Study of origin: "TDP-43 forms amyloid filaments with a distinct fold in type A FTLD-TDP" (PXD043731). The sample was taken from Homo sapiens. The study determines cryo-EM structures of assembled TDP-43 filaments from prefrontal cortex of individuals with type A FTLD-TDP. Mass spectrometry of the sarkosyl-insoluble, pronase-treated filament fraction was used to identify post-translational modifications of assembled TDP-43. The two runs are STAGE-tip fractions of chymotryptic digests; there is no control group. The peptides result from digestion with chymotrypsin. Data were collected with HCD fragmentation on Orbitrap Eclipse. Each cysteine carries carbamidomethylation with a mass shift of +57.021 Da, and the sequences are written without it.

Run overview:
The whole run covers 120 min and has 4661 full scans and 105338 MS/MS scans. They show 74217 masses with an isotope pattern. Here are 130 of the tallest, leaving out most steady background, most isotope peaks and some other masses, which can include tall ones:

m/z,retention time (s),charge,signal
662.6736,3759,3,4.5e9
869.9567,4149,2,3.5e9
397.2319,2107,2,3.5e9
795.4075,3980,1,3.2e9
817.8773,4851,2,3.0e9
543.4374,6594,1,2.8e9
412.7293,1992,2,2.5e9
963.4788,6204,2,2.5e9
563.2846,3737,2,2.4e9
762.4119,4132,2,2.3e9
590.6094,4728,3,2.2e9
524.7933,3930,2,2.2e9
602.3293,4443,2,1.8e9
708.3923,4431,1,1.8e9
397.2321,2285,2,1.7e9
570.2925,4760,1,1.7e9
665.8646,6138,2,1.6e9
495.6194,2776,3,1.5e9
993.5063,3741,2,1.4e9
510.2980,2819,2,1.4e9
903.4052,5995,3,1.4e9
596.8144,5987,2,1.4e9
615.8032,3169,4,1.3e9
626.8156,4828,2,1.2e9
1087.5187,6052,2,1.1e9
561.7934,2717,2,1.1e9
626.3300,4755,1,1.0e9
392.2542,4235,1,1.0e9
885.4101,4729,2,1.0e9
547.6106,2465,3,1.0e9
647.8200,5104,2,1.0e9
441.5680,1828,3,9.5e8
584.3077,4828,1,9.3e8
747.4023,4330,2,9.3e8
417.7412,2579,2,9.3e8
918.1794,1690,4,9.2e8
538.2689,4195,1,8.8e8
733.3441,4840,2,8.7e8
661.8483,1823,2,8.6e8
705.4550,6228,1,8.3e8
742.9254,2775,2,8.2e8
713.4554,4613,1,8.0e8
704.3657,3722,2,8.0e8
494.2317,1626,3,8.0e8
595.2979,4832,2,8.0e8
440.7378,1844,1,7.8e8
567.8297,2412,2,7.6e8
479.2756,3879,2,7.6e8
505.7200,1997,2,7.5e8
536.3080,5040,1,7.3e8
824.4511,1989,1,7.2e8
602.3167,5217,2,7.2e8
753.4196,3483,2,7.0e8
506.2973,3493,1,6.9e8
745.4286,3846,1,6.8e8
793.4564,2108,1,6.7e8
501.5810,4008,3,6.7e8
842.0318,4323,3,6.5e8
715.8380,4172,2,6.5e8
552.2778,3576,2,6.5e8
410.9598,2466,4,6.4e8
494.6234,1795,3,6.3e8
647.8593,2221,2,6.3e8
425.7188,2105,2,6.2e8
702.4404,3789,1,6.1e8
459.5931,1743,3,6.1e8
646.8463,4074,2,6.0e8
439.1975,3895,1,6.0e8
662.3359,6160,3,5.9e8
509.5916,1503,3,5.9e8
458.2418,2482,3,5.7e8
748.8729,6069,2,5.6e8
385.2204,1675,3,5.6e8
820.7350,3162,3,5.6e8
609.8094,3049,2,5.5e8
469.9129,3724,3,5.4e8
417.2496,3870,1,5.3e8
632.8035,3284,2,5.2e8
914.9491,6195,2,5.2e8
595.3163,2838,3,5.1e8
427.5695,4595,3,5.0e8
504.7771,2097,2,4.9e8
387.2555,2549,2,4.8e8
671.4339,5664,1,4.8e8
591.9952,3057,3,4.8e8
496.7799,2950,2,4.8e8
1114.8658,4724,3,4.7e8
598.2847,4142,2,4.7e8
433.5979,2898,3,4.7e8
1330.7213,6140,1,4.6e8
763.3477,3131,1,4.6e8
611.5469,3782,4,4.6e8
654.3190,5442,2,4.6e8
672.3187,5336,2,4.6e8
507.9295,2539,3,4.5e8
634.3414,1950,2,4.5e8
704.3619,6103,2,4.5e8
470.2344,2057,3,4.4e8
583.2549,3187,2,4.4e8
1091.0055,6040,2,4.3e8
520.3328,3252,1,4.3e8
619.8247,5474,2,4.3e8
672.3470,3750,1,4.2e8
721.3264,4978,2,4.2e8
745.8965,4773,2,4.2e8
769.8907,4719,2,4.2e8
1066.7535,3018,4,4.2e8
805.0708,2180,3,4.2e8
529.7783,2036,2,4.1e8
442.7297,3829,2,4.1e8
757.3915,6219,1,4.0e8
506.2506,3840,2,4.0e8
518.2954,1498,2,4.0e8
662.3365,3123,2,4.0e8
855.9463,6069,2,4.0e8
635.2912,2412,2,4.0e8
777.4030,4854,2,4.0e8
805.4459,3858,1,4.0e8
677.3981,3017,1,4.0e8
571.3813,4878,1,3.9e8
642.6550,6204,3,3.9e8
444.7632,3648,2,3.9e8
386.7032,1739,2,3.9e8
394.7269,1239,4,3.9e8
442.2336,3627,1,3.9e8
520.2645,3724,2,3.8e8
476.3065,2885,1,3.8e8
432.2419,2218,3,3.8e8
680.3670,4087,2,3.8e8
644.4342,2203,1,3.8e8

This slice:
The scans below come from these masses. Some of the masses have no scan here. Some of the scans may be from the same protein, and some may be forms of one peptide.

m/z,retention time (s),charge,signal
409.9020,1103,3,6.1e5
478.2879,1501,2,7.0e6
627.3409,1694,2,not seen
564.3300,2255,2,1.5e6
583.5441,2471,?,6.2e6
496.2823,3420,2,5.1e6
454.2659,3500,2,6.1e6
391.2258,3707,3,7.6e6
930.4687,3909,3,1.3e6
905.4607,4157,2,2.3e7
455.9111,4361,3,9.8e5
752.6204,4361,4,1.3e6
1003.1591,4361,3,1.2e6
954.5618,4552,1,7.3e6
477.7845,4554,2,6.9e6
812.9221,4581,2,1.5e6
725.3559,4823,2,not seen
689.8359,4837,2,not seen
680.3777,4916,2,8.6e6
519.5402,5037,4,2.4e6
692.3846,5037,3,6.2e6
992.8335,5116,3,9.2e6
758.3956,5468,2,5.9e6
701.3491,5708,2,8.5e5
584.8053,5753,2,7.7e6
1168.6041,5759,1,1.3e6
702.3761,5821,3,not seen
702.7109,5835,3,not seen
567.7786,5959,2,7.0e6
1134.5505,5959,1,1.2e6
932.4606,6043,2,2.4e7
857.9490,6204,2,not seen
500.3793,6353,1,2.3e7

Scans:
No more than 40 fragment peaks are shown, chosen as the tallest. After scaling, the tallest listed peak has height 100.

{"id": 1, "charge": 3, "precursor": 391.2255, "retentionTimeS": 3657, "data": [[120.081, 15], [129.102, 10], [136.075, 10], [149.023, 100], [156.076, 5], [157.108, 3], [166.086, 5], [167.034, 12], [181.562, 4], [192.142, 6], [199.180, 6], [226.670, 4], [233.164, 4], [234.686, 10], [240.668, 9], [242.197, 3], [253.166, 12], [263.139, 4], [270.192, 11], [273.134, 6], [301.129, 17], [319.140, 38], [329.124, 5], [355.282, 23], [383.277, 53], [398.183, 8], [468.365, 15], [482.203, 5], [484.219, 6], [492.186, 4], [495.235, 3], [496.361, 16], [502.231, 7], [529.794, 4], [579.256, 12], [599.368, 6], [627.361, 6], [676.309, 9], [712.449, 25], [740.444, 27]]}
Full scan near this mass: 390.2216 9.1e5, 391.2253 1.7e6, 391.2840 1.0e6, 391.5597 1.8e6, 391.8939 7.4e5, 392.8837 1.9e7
Annotated peaks: 136.075 = Imm-Y; 192.142 = b3²⁺; 199.180 = a2; 301.129 = y2-H2O; 319.140 = y2; 355.282 = a3; 383.277 = b3; 398.183 = internal PYH; 468.365 = a4; 482.203 = y3; 495.235 = internal PPYH; 496.361 = b4; 529.794 = y8²⁺; 579.256 = y4; 676.309 = y5
Peptide: IIRIPPYHY
Confidence in the match: 98%

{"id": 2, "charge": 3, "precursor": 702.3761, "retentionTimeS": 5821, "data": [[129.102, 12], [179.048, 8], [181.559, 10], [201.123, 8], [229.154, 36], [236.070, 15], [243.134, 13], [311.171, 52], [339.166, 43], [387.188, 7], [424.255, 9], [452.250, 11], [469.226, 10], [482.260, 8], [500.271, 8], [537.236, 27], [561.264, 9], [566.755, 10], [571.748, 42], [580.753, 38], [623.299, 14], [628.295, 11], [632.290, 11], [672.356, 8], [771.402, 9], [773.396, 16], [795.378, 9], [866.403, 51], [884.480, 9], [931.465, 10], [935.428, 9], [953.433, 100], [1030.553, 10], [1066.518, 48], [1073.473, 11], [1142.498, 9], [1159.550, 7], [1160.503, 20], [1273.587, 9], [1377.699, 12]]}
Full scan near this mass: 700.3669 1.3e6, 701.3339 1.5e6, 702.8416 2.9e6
Annotated peaks: 229.154 = y2; 387.188 = b3; 482.260 = b4-H2O; 500.271 = b4; 771.402 = y7; 884.480 = y8
Peptide: EKELPPGVEELLNKGQDPL
Confidence in the match: 90%

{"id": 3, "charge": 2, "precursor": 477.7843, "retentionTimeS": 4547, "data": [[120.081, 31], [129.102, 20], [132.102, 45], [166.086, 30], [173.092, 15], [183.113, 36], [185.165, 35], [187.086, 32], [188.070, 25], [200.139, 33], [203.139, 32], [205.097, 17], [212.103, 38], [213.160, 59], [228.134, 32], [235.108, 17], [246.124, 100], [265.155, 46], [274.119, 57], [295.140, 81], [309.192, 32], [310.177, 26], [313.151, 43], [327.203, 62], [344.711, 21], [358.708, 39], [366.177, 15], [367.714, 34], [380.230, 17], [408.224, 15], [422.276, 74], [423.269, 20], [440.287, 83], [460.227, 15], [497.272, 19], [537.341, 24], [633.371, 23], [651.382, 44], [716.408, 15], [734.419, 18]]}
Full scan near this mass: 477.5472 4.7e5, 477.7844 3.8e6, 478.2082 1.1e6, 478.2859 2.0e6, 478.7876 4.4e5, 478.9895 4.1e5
Annotated peaks: 132.102 = y1; 200.139 = a2; 203.139 = y2; 228.134 = b2; 295.140 = internal PNT-H2O; 309.192 = b3-H2O; 310.177 = b3-NH3; 313.151 = internal PNT; 327.203 = b3; 422.276 = b4-H2O; 440.287 = b4; 497.272 = y5-H2O; 537.341 = b5; 633.371 = b6-H2O; 651.382 = b6; 734.419 = b7-H2O
Peptide: QVVLPNTAL
Confidence in the match: 99%

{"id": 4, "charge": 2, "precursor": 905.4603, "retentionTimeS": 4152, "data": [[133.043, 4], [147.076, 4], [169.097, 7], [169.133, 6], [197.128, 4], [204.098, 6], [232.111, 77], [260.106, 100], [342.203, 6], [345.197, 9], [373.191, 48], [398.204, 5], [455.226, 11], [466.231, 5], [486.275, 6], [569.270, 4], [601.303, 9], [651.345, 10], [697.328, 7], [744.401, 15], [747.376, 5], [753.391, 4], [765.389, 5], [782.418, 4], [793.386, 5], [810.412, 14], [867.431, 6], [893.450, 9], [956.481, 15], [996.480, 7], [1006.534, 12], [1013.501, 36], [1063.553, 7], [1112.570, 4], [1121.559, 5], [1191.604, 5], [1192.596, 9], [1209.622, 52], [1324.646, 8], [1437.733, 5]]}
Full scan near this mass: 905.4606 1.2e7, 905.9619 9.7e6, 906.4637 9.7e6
Annotated peaks: 133.043 = a1; 147.076 = y1; 169.133 = internal PV-CO; 197.128 = internal PV; 204.098 = y2; 232.111 = a2; 260.106 = b2; 342.203 = internal ILD; 345.197 = a3; 373.191 = b3; 398.204 = internal PDGK; 466.231 = internal PVGPD; 486.275 = b4; 601.303 = b5; 744.401 = y7; 747.376 = b14²⁺; 956.481 = y9; 996.480 = y10-NH3; 1013.501 = y10; 1112.570 = y11; 1191.604 = y12-H2O; 1192.596 = y12-NH3; 1209.622 = y12; 1324.646 = y13; 1437.733 = y14
Peptide: CVILDPVGPDGKNQLGQ
Confidence in the match: 99%

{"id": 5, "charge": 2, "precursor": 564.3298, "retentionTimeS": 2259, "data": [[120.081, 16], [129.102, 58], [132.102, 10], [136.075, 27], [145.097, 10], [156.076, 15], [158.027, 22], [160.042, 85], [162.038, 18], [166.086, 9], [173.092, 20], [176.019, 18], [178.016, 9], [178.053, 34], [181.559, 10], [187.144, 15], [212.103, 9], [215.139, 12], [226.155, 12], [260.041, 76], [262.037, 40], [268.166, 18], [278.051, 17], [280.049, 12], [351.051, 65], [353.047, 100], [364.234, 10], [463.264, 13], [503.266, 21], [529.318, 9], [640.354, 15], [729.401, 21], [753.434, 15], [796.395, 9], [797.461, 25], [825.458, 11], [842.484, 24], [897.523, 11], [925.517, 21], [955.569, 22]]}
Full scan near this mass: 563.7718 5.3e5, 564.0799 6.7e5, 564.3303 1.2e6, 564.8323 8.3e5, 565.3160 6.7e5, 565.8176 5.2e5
Annotated peaks: 132.102 = y1; 145.097 = a2; 173.092 = b2; 268.166 = b3-H2O; 463.264 = b8²⁺; 729.401 = y6; 797.461 = b7; 825.458 = y7-NH3; 842.484 = y7; 897.523 = a8; 925.517 = b8; 955.569 = y8
Peptide: ATIIRQNQAL
Confidence in the match: 99%

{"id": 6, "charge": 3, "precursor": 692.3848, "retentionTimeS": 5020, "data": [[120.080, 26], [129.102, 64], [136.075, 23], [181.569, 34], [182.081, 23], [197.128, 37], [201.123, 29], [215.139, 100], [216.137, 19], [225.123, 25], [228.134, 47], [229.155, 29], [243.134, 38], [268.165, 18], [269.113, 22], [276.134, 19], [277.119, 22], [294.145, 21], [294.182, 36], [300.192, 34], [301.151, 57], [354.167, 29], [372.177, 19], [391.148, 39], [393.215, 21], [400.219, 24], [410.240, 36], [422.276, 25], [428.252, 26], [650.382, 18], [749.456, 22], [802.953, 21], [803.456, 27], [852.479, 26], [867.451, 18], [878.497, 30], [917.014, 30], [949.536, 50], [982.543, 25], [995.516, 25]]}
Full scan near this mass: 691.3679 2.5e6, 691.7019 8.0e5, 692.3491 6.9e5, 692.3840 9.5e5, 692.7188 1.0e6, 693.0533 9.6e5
Annotated peaks: 120.080 = Imm-F; 215.139 = a2; 225.123 = b2-H2O; 243.134 = b2; 294.182 = y2; 354.167 = b3-H2O; 372.177 = b3; 422.276 = y3; 650.382 = y5; 749.456 = y6; 802.953 = y14²⁺; 803.456 = y14²⁺ 13C; 852.479 = y15²⁺; 867.451 = b8-H2O; 878.497 = y7; 917.014 = y16²⁺; 949.536 = y8; 995.516 = b9-H2O
Peptide: ELEVSKAQQLAEVEVKKF
Confidence in the match: 99%

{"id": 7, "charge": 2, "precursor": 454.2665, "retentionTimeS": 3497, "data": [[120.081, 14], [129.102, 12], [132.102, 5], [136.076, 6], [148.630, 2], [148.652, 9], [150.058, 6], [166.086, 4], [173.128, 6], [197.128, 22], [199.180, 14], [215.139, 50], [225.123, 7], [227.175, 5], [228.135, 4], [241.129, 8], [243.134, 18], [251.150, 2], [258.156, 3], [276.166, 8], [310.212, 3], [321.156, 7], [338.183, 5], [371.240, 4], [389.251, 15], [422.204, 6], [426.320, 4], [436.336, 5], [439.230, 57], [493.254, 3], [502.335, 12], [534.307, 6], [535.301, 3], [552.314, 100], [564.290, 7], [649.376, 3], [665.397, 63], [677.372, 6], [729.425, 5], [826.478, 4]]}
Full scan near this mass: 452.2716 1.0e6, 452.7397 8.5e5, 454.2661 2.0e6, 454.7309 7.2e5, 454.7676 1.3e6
Annotated peaks: 136.076 = Imm-Y; 199.180 = internal LI-CO; 215.139 = a2; 225.123 = b2-H2O; 227.175 = internal LI; 243.134 = b2; 258.156 = internal TR; 321.156 = y2-NH3; 338.183 = y2; 371.240 = internal ITR; 422.204 = y3-NH3; 439.230 = y3; 534.307 = y4-H2O; 552.314 = y4; 665.397 = y5
Peptide: ELIITRY
Confidence in the match: 98%

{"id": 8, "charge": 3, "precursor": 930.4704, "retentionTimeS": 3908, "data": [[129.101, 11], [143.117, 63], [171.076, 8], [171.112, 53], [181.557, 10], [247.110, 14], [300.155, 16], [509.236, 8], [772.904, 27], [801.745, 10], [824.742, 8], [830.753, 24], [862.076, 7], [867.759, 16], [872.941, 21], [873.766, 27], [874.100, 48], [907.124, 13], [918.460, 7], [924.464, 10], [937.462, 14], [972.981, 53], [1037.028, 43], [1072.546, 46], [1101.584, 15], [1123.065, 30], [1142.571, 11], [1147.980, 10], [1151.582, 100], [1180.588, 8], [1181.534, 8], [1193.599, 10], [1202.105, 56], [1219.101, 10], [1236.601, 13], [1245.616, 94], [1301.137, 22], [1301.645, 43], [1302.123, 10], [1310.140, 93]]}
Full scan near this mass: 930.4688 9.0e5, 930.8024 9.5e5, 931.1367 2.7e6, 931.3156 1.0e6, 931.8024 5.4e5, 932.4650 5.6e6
Annotated peaks: 143.117 = a2; 171.112 = b2; 300.155 = b3; 772.904 = y15²⁺; 830.753 = y25³⁺; 872.941 = y17²⁺; 873.766 = y26³⁺; 874.100 = y26³⁺ 13C; 924.464 = p-H2O³⁺; 937.462 = y18²⁺; 972.981 = y19²⁺; 1037.028 = y20²⁺; 1072.546 = y21²⁺; 1101.584 = y11; 1123.065 = y22²⁺; 1142.571 = y23-H2O²⁺; 1151.582 = y23²⁺; 1193.599 = y24-NH3²⁺; 1202.105 = y24²⁺; 1236.601 = b25²⁺; 1301.137 = y26-H2O²⁺; 1301.645 = y26-H2O²⁺ 13C; 1310.140 = y26²⁺
Peptide: AVESTGTAKAEAESRAEAARIEGEGSVL
Confidence in the match: 99%

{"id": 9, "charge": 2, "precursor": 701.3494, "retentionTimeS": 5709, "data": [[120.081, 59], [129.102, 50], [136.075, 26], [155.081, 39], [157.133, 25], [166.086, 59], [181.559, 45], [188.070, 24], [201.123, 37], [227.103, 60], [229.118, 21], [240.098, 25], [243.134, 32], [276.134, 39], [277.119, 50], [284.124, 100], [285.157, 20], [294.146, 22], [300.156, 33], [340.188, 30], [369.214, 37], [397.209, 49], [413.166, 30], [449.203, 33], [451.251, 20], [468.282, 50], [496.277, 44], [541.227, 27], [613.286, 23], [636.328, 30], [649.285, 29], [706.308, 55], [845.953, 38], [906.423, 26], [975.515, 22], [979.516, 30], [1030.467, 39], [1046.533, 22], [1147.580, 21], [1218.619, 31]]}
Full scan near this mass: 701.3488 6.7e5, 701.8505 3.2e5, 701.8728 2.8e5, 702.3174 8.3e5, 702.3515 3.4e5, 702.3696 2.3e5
Annotated peaks: 120.081 = Imm-F; 155.081 = b2; 166.086 = y1; 201.123 = internal SL; 227.103 = internal PE; 243.134 = internal EL; 276.134 = y2-H2O; 277.119 = y2-NH3; 284.124 = b3; 294.146 = y2; 340.188 = internal PEL; 369.214 = a4; 397.209 = b4; 413.166 = internal GPEE; 468.282 = a5; 496.277 = b5; 649.285 = y5; 706.308 = y6; 906.423 = y8; 979.516 = b10; 1218.619 = b12-H2O
Peptide: GPELVSLGPEEQF
Confidence in the match: 99%

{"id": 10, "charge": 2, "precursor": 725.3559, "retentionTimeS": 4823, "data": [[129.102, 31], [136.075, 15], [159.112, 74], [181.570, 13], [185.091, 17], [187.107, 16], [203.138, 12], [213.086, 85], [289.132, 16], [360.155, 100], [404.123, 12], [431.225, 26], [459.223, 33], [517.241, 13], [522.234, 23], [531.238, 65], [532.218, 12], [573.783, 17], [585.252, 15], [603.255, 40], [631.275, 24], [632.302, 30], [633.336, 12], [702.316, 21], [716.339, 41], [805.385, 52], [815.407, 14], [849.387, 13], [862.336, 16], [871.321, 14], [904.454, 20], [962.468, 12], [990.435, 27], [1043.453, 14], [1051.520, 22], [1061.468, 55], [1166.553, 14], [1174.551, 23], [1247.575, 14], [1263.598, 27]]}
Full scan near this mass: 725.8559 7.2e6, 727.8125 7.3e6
Annotated peaks: 159.112 = a2; 187.107 = b2; 203.138 = y2; 360.155 = internal PDF; 404.123 = internal GDAC; 459.223 = internal VPDF; 632.302 = y12²⁺; 633.336 = y6; 805.385 = y8; 904.454 = y9; 1051.520 = y10; 1166.553 = y11; 1247.575 = b12; 1263.598 = y12
Peptide: SVPDFVGDACKAIA
Confidence in the match: 99%

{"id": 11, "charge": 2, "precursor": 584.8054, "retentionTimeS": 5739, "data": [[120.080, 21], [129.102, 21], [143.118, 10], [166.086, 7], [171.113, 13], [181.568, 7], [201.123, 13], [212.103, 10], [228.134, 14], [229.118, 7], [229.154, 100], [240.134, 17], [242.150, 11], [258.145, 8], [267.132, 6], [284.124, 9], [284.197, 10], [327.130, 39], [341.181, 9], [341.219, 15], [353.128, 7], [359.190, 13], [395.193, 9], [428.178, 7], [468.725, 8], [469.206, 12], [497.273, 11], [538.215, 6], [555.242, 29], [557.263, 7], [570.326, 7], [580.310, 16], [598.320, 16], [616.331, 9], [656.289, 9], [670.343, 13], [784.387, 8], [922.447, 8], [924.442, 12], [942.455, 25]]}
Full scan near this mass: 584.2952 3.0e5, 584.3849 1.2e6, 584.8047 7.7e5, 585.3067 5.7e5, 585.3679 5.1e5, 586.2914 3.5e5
Annotated peaks: 143.118 = a2; 171.113 = b2; 229.154 = y2; 284.124 = internal GPE; 284.197 = b3; 341.219 = b4; 922.447 = b10-H2O
Peptide: GLLGMGPEGQPL
Confidence in the match: 90%

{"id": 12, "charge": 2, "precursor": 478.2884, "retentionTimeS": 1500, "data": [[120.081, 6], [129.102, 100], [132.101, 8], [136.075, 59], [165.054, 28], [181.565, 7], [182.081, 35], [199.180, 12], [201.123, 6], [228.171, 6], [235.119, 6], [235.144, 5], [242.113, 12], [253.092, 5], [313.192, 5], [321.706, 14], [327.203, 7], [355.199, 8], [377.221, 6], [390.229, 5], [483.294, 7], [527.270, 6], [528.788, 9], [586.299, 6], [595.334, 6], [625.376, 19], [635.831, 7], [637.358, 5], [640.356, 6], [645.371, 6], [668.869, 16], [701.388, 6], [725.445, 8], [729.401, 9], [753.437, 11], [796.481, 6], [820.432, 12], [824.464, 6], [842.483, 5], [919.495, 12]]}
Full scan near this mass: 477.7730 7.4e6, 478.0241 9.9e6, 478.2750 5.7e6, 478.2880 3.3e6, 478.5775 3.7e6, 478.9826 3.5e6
Against scan 5, the neutral mass is about 172.08 Da lighter. Shared peaks include scan 5's y1, y6 and y7. Shifted by that mass, divided by the ion's charge: scan 5's b7 to 625.376 (b5 here), b8 to 753.437 (b6 here), b8²⁺ to 377.221 (b6²⁺ here).
Annotated peaks: 132.101 = y1; 199.180 = a2; 313.192 = b5²⁺; 377.221 = b6²⁺; 625.376 = b5; 725.445 = a6; 729.401 = y6; 753.437 = b6; 796.481 = a7; 824.464 = b7; 842.483 = y7
Peptide: IIRQNQAL
Confidence in the match: 99%

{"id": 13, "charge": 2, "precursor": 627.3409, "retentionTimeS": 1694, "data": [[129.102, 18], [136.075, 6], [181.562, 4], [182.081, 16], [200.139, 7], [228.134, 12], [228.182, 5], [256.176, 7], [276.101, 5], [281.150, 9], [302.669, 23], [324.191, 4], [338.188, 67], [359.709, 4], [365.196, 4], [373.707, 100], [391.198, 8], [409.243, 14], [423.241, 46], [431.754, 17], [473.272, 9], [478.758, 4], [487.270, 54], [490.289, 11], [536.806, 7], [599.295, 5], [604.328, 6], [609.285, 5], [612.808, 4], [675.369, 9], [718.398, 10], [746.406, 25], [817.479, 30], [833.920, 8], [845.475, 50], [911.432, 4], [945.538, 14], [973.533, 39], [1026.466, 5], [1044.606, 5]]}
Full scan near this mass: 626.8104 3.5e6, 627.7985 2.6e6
Annotated peaks: 136.075 = Imm-Y; 182.081 = y1; 200.139 = internal VQ-CO; 228.134 = internal VQ; 228.182 = a2; 256.176 = b2; 281.150 = y2; 302.669 = b5²⁺; 338.188 = b6²⁺; 365.196 = b7-NH3²⁺; 373.707 = b7²⁺; 391.198 = y3-H2O; 423.241 = b8²⁺; 478.758 = b9-NH3²⁺; 487.270 = b9²⁺; 490.289 = b4; 536.806 = b10²⁺; 604.328 = b5; 675.369 = b6; 746.406 = b7; 817.479 = a8; 845.475 = b8; 945.538 = a9; 973.533 = b9
Peptide: RVPHNAAVQVY
Confidence in the match: 99%

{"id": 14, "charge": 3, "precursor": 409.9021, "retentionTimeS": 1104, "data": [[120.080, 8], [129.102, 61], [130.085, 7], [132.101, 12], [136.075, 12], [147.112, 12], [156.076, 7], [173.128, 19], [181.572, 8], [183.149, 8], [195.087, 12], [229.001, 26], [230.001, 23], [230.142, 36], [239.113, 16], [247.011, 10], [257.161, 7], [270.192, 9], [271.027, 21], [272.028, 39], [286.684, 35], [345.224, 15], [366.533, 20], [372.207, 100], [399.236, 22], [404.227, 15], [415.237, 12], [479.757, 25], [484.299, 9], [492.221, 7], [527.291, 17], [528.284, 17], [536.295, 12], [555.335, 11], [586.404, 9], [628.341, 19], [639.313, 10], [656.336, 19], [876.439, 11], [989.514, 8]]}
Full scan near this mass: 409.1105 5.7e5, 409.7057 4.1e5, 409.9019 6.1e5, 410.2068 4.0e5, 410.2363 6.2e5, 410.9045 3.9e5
Annotated peaks: 132.101 = y1; 270.192 = b2; 286.684 = y5²⁺; 345.224 = y3; 399.236 = b3; 404.227 = p-NH3³⁺; 415.237 = y7²⁺; 479.757 = y8²⁺; 484.299 = y4-NH3; 527.291 = b4; 536.295 = y9²⁺; 555.335 = y5-NH3; 628.341 = a5; 639.313 = b5-NH3; 656.336 = b5
Peptide: RLEQEARGRL
Confidence in the match: 99%

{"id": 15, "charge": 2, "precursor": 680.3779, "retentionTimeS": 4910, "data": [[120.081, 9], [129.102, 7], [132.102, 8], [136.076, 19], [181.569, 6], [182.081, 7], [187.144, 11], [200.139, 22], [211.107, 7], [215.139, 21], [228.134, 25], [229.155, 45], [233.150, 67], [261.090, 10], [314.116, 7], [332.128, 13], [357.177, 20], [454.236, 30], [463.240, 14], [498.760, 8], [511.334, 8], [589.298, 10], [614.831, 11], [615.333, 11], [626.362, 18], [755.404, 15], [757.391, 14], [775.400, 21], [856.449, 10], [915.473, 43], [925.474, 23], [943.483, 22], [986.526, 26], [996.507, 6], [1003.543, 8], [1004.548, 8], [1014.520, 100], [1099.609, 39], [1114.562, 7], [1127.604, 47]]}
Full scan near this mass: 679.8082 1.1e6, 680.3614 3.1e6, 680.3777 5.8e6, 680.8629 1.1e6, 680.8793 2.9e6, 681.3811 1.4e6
Annotated peaks: 132.102 = y1; 215.139 = y2-H2O; 233.150 = y2; 463.240 = b8-H2O²⁺; 498.760 = b9-H2O²⁺; 511.334 = b4; 614.831 = b11²⁺; 615.333 = b11²⁺ 13C; 626.362 = b5; 755.404 = b6; 856.449 = b7; 925.474 = b8-H2O; 943.483 = b8; 986.526 = a9; 996.507 = b9-H2O; 1014.520 = b9; 1099.609 = a10; 1127.604 = b10
Peptide: RQLLDETSAITL
Confidence in the match: 99%

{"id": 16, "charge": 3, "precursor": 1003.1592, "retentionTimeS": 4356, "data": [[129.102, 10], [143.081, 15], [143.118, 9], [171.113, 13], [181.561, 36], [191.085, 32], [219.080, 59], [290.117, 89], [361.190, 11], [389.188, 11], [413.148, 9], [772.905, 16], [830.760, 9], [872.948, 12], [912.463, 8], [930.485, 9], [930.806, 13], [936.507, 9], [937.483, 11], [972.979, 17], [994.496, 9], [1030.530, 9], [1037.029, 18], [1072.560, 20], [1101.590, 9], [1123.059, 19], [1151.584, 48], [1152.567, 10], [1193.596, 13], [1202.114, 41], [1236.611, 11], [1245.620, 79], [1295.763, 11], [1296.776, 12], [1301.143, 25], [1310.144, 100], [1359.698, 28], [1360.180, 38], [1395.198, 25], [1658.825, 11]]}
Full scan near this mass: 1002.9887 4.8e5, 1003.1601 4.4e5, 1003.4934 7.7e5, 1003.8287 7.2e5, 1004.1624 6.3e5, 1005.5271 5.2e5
Compared with scan 8, the neutral mass is about 218.07 Da heavier. Recurring here: that scan's y18²⁺, y19²⁺, y20²⁺, y21²⁺, y22²⁺, y23²⁺, y24²⁺ and y26²⁺. Shifted by that mass: that scan's b2 to 389.188 (b4 here).
Annotated peaks: 143.081 = internal AA; 143.118 = internal AV-CO; 171.113 = internal AV; 191.085 = a2; 219.080 = b2; 290.117 = b3; 361.190 = a4; 389.188 = b4; 772.905 = y15²⁺; 872.948 = y17²⁺; 937.483 = y18²⁺; 972.979 = y19²⁺; 1037.029 = y20²⁺; 1072.560 = y21²⁺; 1101.590 = y11; 1123.059 = y22²⁺; 1151.584 = y23²⁺; 1193.596 = y24-NH3²⁺; 1202.114 = y24²⁺; 1236.611 = y25-H2O²⁺; 1245.620 = y25²⁺; 1301.143 = y26-H2O²⁺; 1310.144 = y26²⁺; 1359.698 = y27²⁺; 1395.198 = y28²⁺
Peptide: SMAVESTGTAKAEAESRAEAARIEGEGSVL
Confidence in the match: 90%

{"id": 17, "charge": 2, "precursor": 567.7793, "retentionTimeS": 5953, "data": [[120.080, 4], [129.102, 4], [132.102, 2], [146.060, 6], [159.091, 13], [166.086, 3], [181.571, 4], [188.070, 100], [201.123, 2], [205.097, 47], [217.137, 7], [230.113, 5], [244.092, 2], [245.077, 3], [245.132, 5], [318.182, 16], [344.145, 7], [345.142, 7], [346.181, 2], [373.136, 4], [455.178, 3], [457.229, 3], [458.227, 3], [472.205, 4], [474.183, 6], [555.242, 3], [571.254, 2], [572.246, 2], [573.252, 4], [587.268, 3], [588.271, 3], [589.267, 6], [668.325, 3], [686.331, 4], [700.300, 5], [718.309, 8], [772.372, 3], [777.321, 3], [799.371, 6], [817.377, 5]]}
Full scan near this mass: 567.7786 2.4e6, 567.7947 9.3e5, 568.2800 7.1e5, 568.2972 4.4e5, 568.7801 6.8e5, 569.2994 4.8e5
Annotated peaks: 159.091 = Imm-W; 205.097 = y1; 217.137 = a2; 245.132 = b2; 318.182 = y2; 344.145 = internal DEV; 345.142 = internal TQD; 346.181 = b3; 373.136 = internal QDE; 457.229 = internal DEVL; 458.227 = internal LTQD; 472.205 = internal QDEV; 474.183 = internal TQDE; 571.254 = b5-H2O; 572.246 = b5-NH3; 589.267 = b5; 700.300 = b6-H2O; 718.309 = b6; 799.371 = b7-H2O; 817.377 = b7
Peptide: MLTQDEVLW
Confidence in the match: 98%

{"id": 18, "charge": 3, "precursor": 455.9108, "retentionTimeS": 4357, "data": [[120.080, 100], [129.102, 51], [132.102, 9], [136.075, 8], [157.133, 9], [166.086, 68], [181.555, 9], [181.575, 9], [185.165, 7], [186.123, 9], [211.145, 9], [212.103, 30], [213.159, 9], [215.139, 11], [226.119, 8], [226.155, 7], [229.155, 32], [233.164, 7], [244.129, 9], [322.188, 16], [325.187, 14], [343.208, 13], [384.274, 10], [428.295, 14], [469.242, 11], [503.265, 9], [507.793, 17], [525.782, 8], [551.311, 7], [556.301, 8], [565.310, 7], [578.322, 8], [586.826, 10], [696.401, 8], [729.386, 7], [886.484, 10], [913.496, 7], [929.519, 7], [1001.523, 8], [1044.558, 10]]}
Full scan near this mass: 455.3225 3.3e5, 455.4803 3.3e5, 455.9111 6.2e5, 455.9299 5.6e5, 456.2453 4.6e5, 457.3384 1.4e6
Annotated peaks: 120.080 = Imm-F; 166.086 = y1; 226.119 = b2-H2O; 244.129 = b2; 556.301 = b10-H2O²⁺; 565.310 = b10²⁺; 886.484 = b7
Peptide: KDMLLERGVSAF
Confidence in the match: 90%

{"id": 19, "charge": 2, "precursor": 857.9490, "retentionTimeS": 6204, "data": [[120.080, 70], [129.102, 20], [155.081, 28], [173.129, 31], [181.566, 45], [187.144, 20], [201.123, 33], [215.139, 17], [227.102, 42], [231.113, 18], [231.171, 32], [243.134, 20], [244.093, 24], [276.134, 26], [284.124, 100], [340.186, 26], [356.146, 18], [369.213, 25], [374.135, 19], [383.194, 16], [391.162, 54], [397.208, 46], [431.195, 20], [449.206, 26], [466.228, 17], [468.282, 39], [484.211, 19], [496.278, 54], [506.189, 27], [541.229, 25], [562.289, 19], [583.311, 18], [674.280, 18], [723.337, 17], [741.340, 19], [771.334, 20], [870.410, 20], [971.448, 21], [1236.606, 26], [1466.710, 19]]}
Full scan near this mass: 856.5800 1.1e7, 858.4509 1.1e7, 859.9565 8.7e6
Compared with scan 9, this peptide measures about 313.20 Da heavier. Shared peaks include that scan's b2, b3, b4 and b5.
Annotated peaks: 120.080 = Imm-F; 155.081 = b2; 231.171 = y2; 284.124 = b3; 340.186 = internal PEL; 356.146 = internal PEE; 369.213 = a4; 397.208 = b4; 468.282 = a5; 496.278 = b5; 583.311 = b6; 1236.606 = b12; 1466.710 = b14-H2O
Peptide: GPELVSLGPEEQFTVL
Confidence in the match: 90%

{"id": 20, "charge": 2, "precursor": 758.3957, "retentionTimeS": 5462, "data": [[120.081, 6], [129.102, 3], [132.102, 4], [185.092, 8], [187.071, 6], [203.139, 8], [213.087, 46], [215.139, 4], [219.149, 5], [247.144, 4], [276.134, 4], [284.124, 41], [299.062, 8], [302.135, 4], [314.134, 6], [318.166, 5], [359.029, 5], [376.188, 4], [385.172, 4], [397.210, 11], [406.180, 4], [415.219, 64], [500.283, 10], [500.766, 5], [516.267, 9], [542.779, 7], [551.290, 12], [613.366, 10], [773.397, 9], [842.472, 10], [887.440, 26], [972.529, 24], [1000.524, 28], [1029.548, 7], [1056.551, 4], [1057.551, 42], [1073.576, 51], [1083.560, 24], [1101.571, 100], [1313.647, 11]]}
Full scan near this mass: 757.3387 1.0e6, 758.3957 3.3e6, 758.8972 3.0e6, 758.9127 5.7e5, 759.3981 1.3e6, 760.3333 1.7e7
Annotated peaks: 132.102 = y1; 185.092 = internal PD-CO; 187.071 = internal DA; 203.139 = y2; 213.087 = internal PD; 215.139 = internal LT; 284.124 = internal PDA; 314.134 = internal TPD; 318.166 = y3; 385.172 = internal TPDA; 397.210 = y4-H2O; 415.219 = y4; 500.283 = b4; 500.766 = b8²⁺; 516.267 = y5; 542.779 = b9-NH3²⁺; 551.290 = b9²⁺; 613.366 = b5; 773.397 = b6; 887.440 = b7; 972.529 = a8; 1000.524 = b8; 1073.576 = a9; 1083.560 = b9-H2O; 1101.571 = b9; 1313.647 = b11
Peptide: TRLEICNLTPDAL
Confidence in the match: 99%

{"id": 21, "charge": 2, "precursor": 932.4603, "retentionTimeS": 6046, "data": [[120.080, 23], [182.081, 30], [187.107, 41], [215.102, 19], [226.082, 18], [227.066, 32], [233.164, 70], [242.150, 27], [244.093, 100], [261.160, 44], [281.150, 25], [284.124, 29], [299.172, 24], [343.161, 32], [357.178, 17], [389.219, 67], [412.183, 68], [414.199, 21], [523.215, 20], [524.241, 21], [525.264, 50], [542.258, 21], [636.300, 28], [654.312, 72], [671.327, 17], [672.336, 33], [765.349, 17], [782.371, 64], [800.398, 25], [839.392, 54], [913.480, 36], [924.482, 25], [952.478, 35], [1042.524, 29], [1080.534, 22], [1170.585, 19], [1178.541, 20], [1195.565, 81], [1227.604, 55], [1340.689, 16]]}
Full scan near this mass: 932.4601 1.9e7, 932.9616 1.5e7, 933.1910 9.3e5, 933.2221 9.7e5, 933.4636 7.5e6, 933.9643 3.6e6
Annotated peaks: 120.080 = Imm-F; 182.081 = y1; 187.107 = internal DV-CO; 215.102 = internal DV; 233.164 = a2; 242.150 = internal LQ; 244.093 = internal QD; 261.160 = b2; 281.150 = y2; 284.124 = internal PGE; 299.172 = internal QGI; 343.161 = internal QDV; 357.178 = internal IQD; 389.219 = b3; 412.183 = internal QPGE; 414.199 = internal GIQD; 524.241 = y4; 525.264 = internal PGEQL; 654.312 = internal PGEQLE; 672.336 = b6; 800.398 = b7; 913.480 = b8; 1042.524 = b9; 1170.585 = b10; 1227.604 = b11; 1340.689 = b12
Peptide: FLQPGEQLEQGIQDVY
Confidence in the match: 99%

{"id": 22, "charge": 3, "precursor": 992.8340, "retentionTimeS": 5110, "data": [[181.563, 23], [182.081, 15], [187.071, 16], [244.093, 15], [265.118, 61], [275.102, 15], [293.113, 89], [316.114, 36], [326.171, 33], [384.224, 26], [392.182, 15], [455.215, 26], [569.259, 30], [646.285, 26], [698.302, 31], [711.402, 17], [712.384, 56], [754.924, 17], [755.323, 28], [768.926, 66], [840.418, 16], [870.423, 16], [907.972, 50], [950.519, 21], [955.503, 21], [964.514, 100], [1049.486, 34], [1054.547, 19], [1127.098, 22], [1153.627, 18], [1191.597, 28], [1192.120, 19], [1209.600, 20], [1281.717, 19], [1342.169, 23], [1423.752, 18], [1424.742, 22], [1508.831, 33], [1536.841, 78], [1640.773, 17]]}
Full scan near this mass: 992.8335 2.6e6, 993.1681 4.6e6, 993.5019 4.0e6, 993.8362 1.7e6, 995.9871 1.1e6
Annotated peaks: 182.081 = y1; 265.118 = a2; 275.102 = b2-H2O; 293.113 = b2; 326.171 = internal PLD; 384.224 = internal PSAK; 392.182 = b3; 455.215 = internal PLDE; 569.259 = internal PLDEN; 698.302 = internal PLDENE; 907.972 = b16²⁺; 955.503 = b17-H2O²⁺; 964.514 = b17²⁺; 1049.486 = y9; 1127.098 = b20²⁺; 1191.597 = b21²⁺; 1192.120 = y21-H2O²⁺
Peptide: EYVPSAKVEVVEERQAIPLDENEGIY
Confidence in the match: 90%

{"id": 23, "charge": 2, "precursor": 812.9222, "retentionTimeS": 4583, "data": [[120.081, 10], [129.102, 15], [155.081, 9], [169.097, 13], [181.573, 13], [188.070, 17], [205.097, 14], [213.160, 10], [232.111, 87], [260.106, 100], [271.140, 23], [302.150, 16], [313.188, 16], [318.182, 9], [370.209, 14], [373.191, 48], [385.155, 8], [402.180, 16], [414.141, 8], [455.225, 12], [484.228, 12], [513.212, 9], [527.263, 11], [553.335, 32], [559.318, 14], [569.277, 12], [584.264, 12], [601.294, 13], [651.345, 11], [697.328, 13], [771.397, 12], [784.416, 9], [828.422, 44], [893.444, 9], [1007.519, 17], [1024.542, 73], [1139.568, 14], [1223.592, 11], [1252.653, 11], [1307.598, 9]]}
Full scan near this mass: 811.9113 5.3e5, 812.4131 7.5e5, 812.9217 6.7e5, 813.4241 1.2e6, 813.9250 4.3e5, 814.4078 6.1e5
Compared with scan 4, the neutral mass is about 185.08 Da lighter. Recurring here: scan 4's b2 and b3. Moved by the same mass: that scan's y7 to 559.318 (y5 here), y9 to 771.397 (y7 here), y10 to 828.422 (y8 here), y12 to 1024.542 (y10 here), y13 to 1139.568 (y11 here).
Annotated peaks: 155.081 = internal GP; 213.160 = internal VI; 232.111 = a2; 260.106 = b2; 373.191 = b3; 559.318 = y5; 771.397 = y7; 828.422 = y8; 1007.519 = y10-NH3; 1024.542 = y10; 1139.568 = y11; 1252.653 = y12
Peptide: CVILDPVGPDGKNQL
Confidence in the match: 99%

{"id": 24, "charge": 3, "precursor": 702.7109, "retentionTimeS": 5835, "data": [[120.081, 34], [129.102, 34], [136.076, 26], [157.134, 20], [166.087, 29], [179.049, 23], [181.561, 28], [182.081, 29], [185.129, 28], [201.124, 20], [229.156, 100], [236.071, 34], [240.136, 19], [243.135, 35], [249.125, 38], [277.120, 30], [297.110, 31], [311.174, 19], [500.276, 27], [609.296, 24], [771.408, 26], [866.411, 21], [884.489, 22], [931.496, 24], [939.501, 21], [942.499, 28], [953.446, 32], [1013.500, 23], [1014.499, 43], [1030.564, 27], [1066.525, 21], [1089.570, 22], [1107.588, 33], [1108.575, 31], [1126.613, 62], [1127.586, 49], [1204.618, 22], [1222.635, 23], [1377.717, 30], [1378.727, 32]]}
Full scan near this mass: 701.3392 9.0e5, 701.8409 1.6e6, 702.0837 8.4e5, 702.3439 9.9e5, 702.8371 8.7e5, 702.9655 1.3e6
Annotated peaks: 229.156 = y2; 240.136 = b2-H2O; 500.276 = b4; 609.296 = internal PPGVEE; 771.408 = y7; 884.489 = y8; 1108.575 = b10; 1126.613 = y10; 1204.618 = b11-NH3
Peptide: EKELPPGVEELLNKGQDPL picked at isotope +1
Confidence in the match: 90%

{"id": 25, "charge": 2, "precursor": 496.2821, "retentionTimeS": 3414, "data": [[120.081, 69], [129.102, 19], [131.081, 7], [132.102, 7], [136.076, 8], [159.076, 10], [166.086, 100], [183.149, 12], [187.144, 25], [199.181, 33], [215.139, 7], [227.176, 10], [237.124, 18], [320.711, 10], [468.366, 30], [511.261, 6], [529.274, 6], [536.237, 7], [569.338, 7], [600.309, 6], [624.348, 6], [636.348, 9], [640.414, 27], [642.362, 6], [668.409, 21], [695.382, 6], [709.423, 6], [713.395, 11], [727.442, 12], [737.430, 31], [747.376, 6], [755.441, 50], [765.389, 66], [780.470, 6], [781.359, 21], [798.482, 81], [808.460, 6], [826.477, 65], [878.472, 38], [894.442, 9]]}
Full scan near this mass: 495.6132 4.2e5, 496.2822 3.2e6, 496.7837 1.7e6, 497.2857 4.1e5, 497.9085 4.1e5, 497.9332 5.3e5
Annotated peaks: 120.081 = Imm-F; 131.081 = internal SA-CO; 159.076 = internal SA; 166.086 = y1; 199.181 = a2; 227.176 = b2; 237.124 = y2; 569.338 = b5; 636.348 = y6; 640.414 = a6; 668.409 = b6; 727.442 = a7; 737.430 = b7-H2O; 747.376 = y7-H2O; 755.441 = b7; 765.389 = y7; 798.482 = a8; 808.460 = b8-H2O; 826.477 = b8; 878.472 = y8
Peptide: LLERGVSAF
Confidence in the match: 98%

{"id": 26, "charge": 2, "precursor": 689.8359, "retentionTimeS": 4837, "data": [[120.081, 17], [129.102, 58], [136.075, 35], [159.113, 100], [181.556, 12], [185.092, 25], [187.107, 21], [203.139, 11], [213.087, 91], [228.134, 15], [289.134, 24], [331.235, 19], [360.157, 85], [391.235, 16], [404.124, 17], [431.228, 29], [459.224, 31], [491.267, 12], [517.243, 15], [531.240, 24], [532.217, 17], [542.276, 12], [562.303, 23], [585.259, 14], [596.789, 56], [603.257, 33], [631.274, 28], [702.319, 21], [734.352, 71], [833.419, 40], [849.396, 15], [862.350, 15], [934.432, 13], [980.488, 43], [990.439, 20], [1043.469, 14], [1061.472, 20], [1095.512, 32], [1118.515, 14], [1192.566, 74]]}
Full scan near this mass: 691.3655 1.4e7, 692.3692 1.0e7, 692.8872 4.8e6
Compared with scan 10, this peptide measures about 71.04 Da lighter. The peaks in common include that scan's b2. Moved by the same mass: scan 10's y6 to 562.303 (y5 here), y8 to 734.352 (y7 here), y9 to 833.419 (y8 here), y10 to 980.488 (y9 here), y11 to 1095.512 (y10 here).
Annotated peaks: 120.081 = Imm-F; 159.113 = a2; 185.092 = internal PD-CO; 187.107 = b2; 203.139 = y2; 213.087 = internal PD; 289.134 = internal CK; 331.235 = y3; 360.157 = internal PDF; 404.124 = internal GDAC; 459.224 = internal VPDF; 491.267 = y4; 562.303 = y5; 596.789 = y11²⁺; 631.274 = internal PDFVGD; 734.352 = y7; 833.419 = y8; 980.488 = y9; 1095.512 = y10; 1192.566 = y11
Peptide: SVPDFVGDACKAI
Confidence in the match: 99%

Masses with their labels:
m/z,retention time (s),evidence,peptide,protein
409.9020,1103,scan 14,RLEQEARGRL,MVP
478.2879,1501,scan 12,IIRQNQAL,MVP
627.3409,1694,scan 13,RVPHNAAVQVY,MVP
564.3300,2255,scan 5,ATIIRQNQAL,MVP
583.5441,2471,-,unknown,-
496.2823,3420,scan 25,LLERGVSAF,TCERG1 (or a close relative)
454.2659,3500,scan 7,ELIITRY,CAPN1
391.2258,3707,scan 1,IIRIPPYHY,MVP
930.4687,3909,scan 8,AVESTGTAKAEAESRAEAARIEGEGSVL,MVP
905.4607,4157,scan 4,CVILDPVGPDGKNQLGQ,MVP
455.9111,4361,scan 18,KDMLLERGVSAF,TCERG1
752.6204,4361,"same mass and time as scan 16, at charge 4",SMAVESTGTAKAEAESRAEAARIEGEGSVL,MVP
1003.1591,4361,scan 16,SMAVESTGTAKAEAESRAEAARIEGEGSVL,MVP
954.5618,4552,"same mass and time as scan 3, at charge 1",QVVLPNTAL,MVP
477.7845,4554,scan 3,QVVLPNTAL,MVP
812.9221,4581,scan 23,CVILDPVGPDGKNQL,MVP
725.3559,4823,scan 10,SVPDFVGDACKAIA,MVP
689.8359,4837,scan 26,SVPDFVGDACKAI,MVP
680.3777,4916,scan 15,RQLLDETSAITL,TCERG1
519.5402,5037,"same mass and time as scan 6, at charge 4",ELEVSKAQQLAEVEVKKF,MVP
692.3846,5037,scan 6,ELEVSKAQQLAEVEVKKF,MVP
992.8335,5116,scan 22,EYVPSAKVEVVEERQAIPLDENEGIY,MVP
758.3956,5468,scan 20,TRLEICNLTPDAL,CAPN1
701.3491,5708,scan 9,GPELVSLGPEEQF,MVP
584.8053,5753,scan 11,GLLGMGPEGQPL,MVP
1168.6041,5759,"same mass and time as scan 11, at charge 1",GLLGMGPEGQPL,MVP
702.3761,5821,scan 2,EKELPPGVEELLNKGQDPL,MVP
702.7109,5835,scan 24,EKELPPGVEELLNKGQDPL picked at isotope +1,MVP
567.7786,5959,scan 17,MLTQDEVLW,MVP
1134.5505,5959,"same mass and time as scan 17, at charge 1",MLTQDEVLW,MVP
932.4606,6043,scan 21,FLQPGEQLEQGIQDVY,MVP
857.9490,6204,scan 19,GPELVSLGPEEQFTVL,MVP
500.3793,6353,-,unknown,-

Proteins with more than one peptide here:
- Scans 1, 2, 3, 4, 5, 6, 8, 9, 10, 11, 12, 13, 14, 16, 17, 19, 21, 22, 23, 24 and 26: 20 peptides of Major vault protein (MVP, Q14764). These scans cover residues 7-15, 113-121, 165-174, 282-298, 309-324, 364-389, 407-434, 461-471, 483-498, 563-576, 679-688, 713-742, 778-795 and 847-858 of its 893 residues.
- Scans 7 and 20: 2 peptides of Calpain-1 catalytic subunit (CAPN1, P07384). These scans cover residues 346-358 and 657-663 of its 714 residues.
- Scans 15, 18 and 25: 3 peptides of Transcription elongation regulator 1 (TCERG1, O14776). These scans cover residues 667-678 and 962-973 of its 1098 residues. 1 of the peptides could also come from a close relative.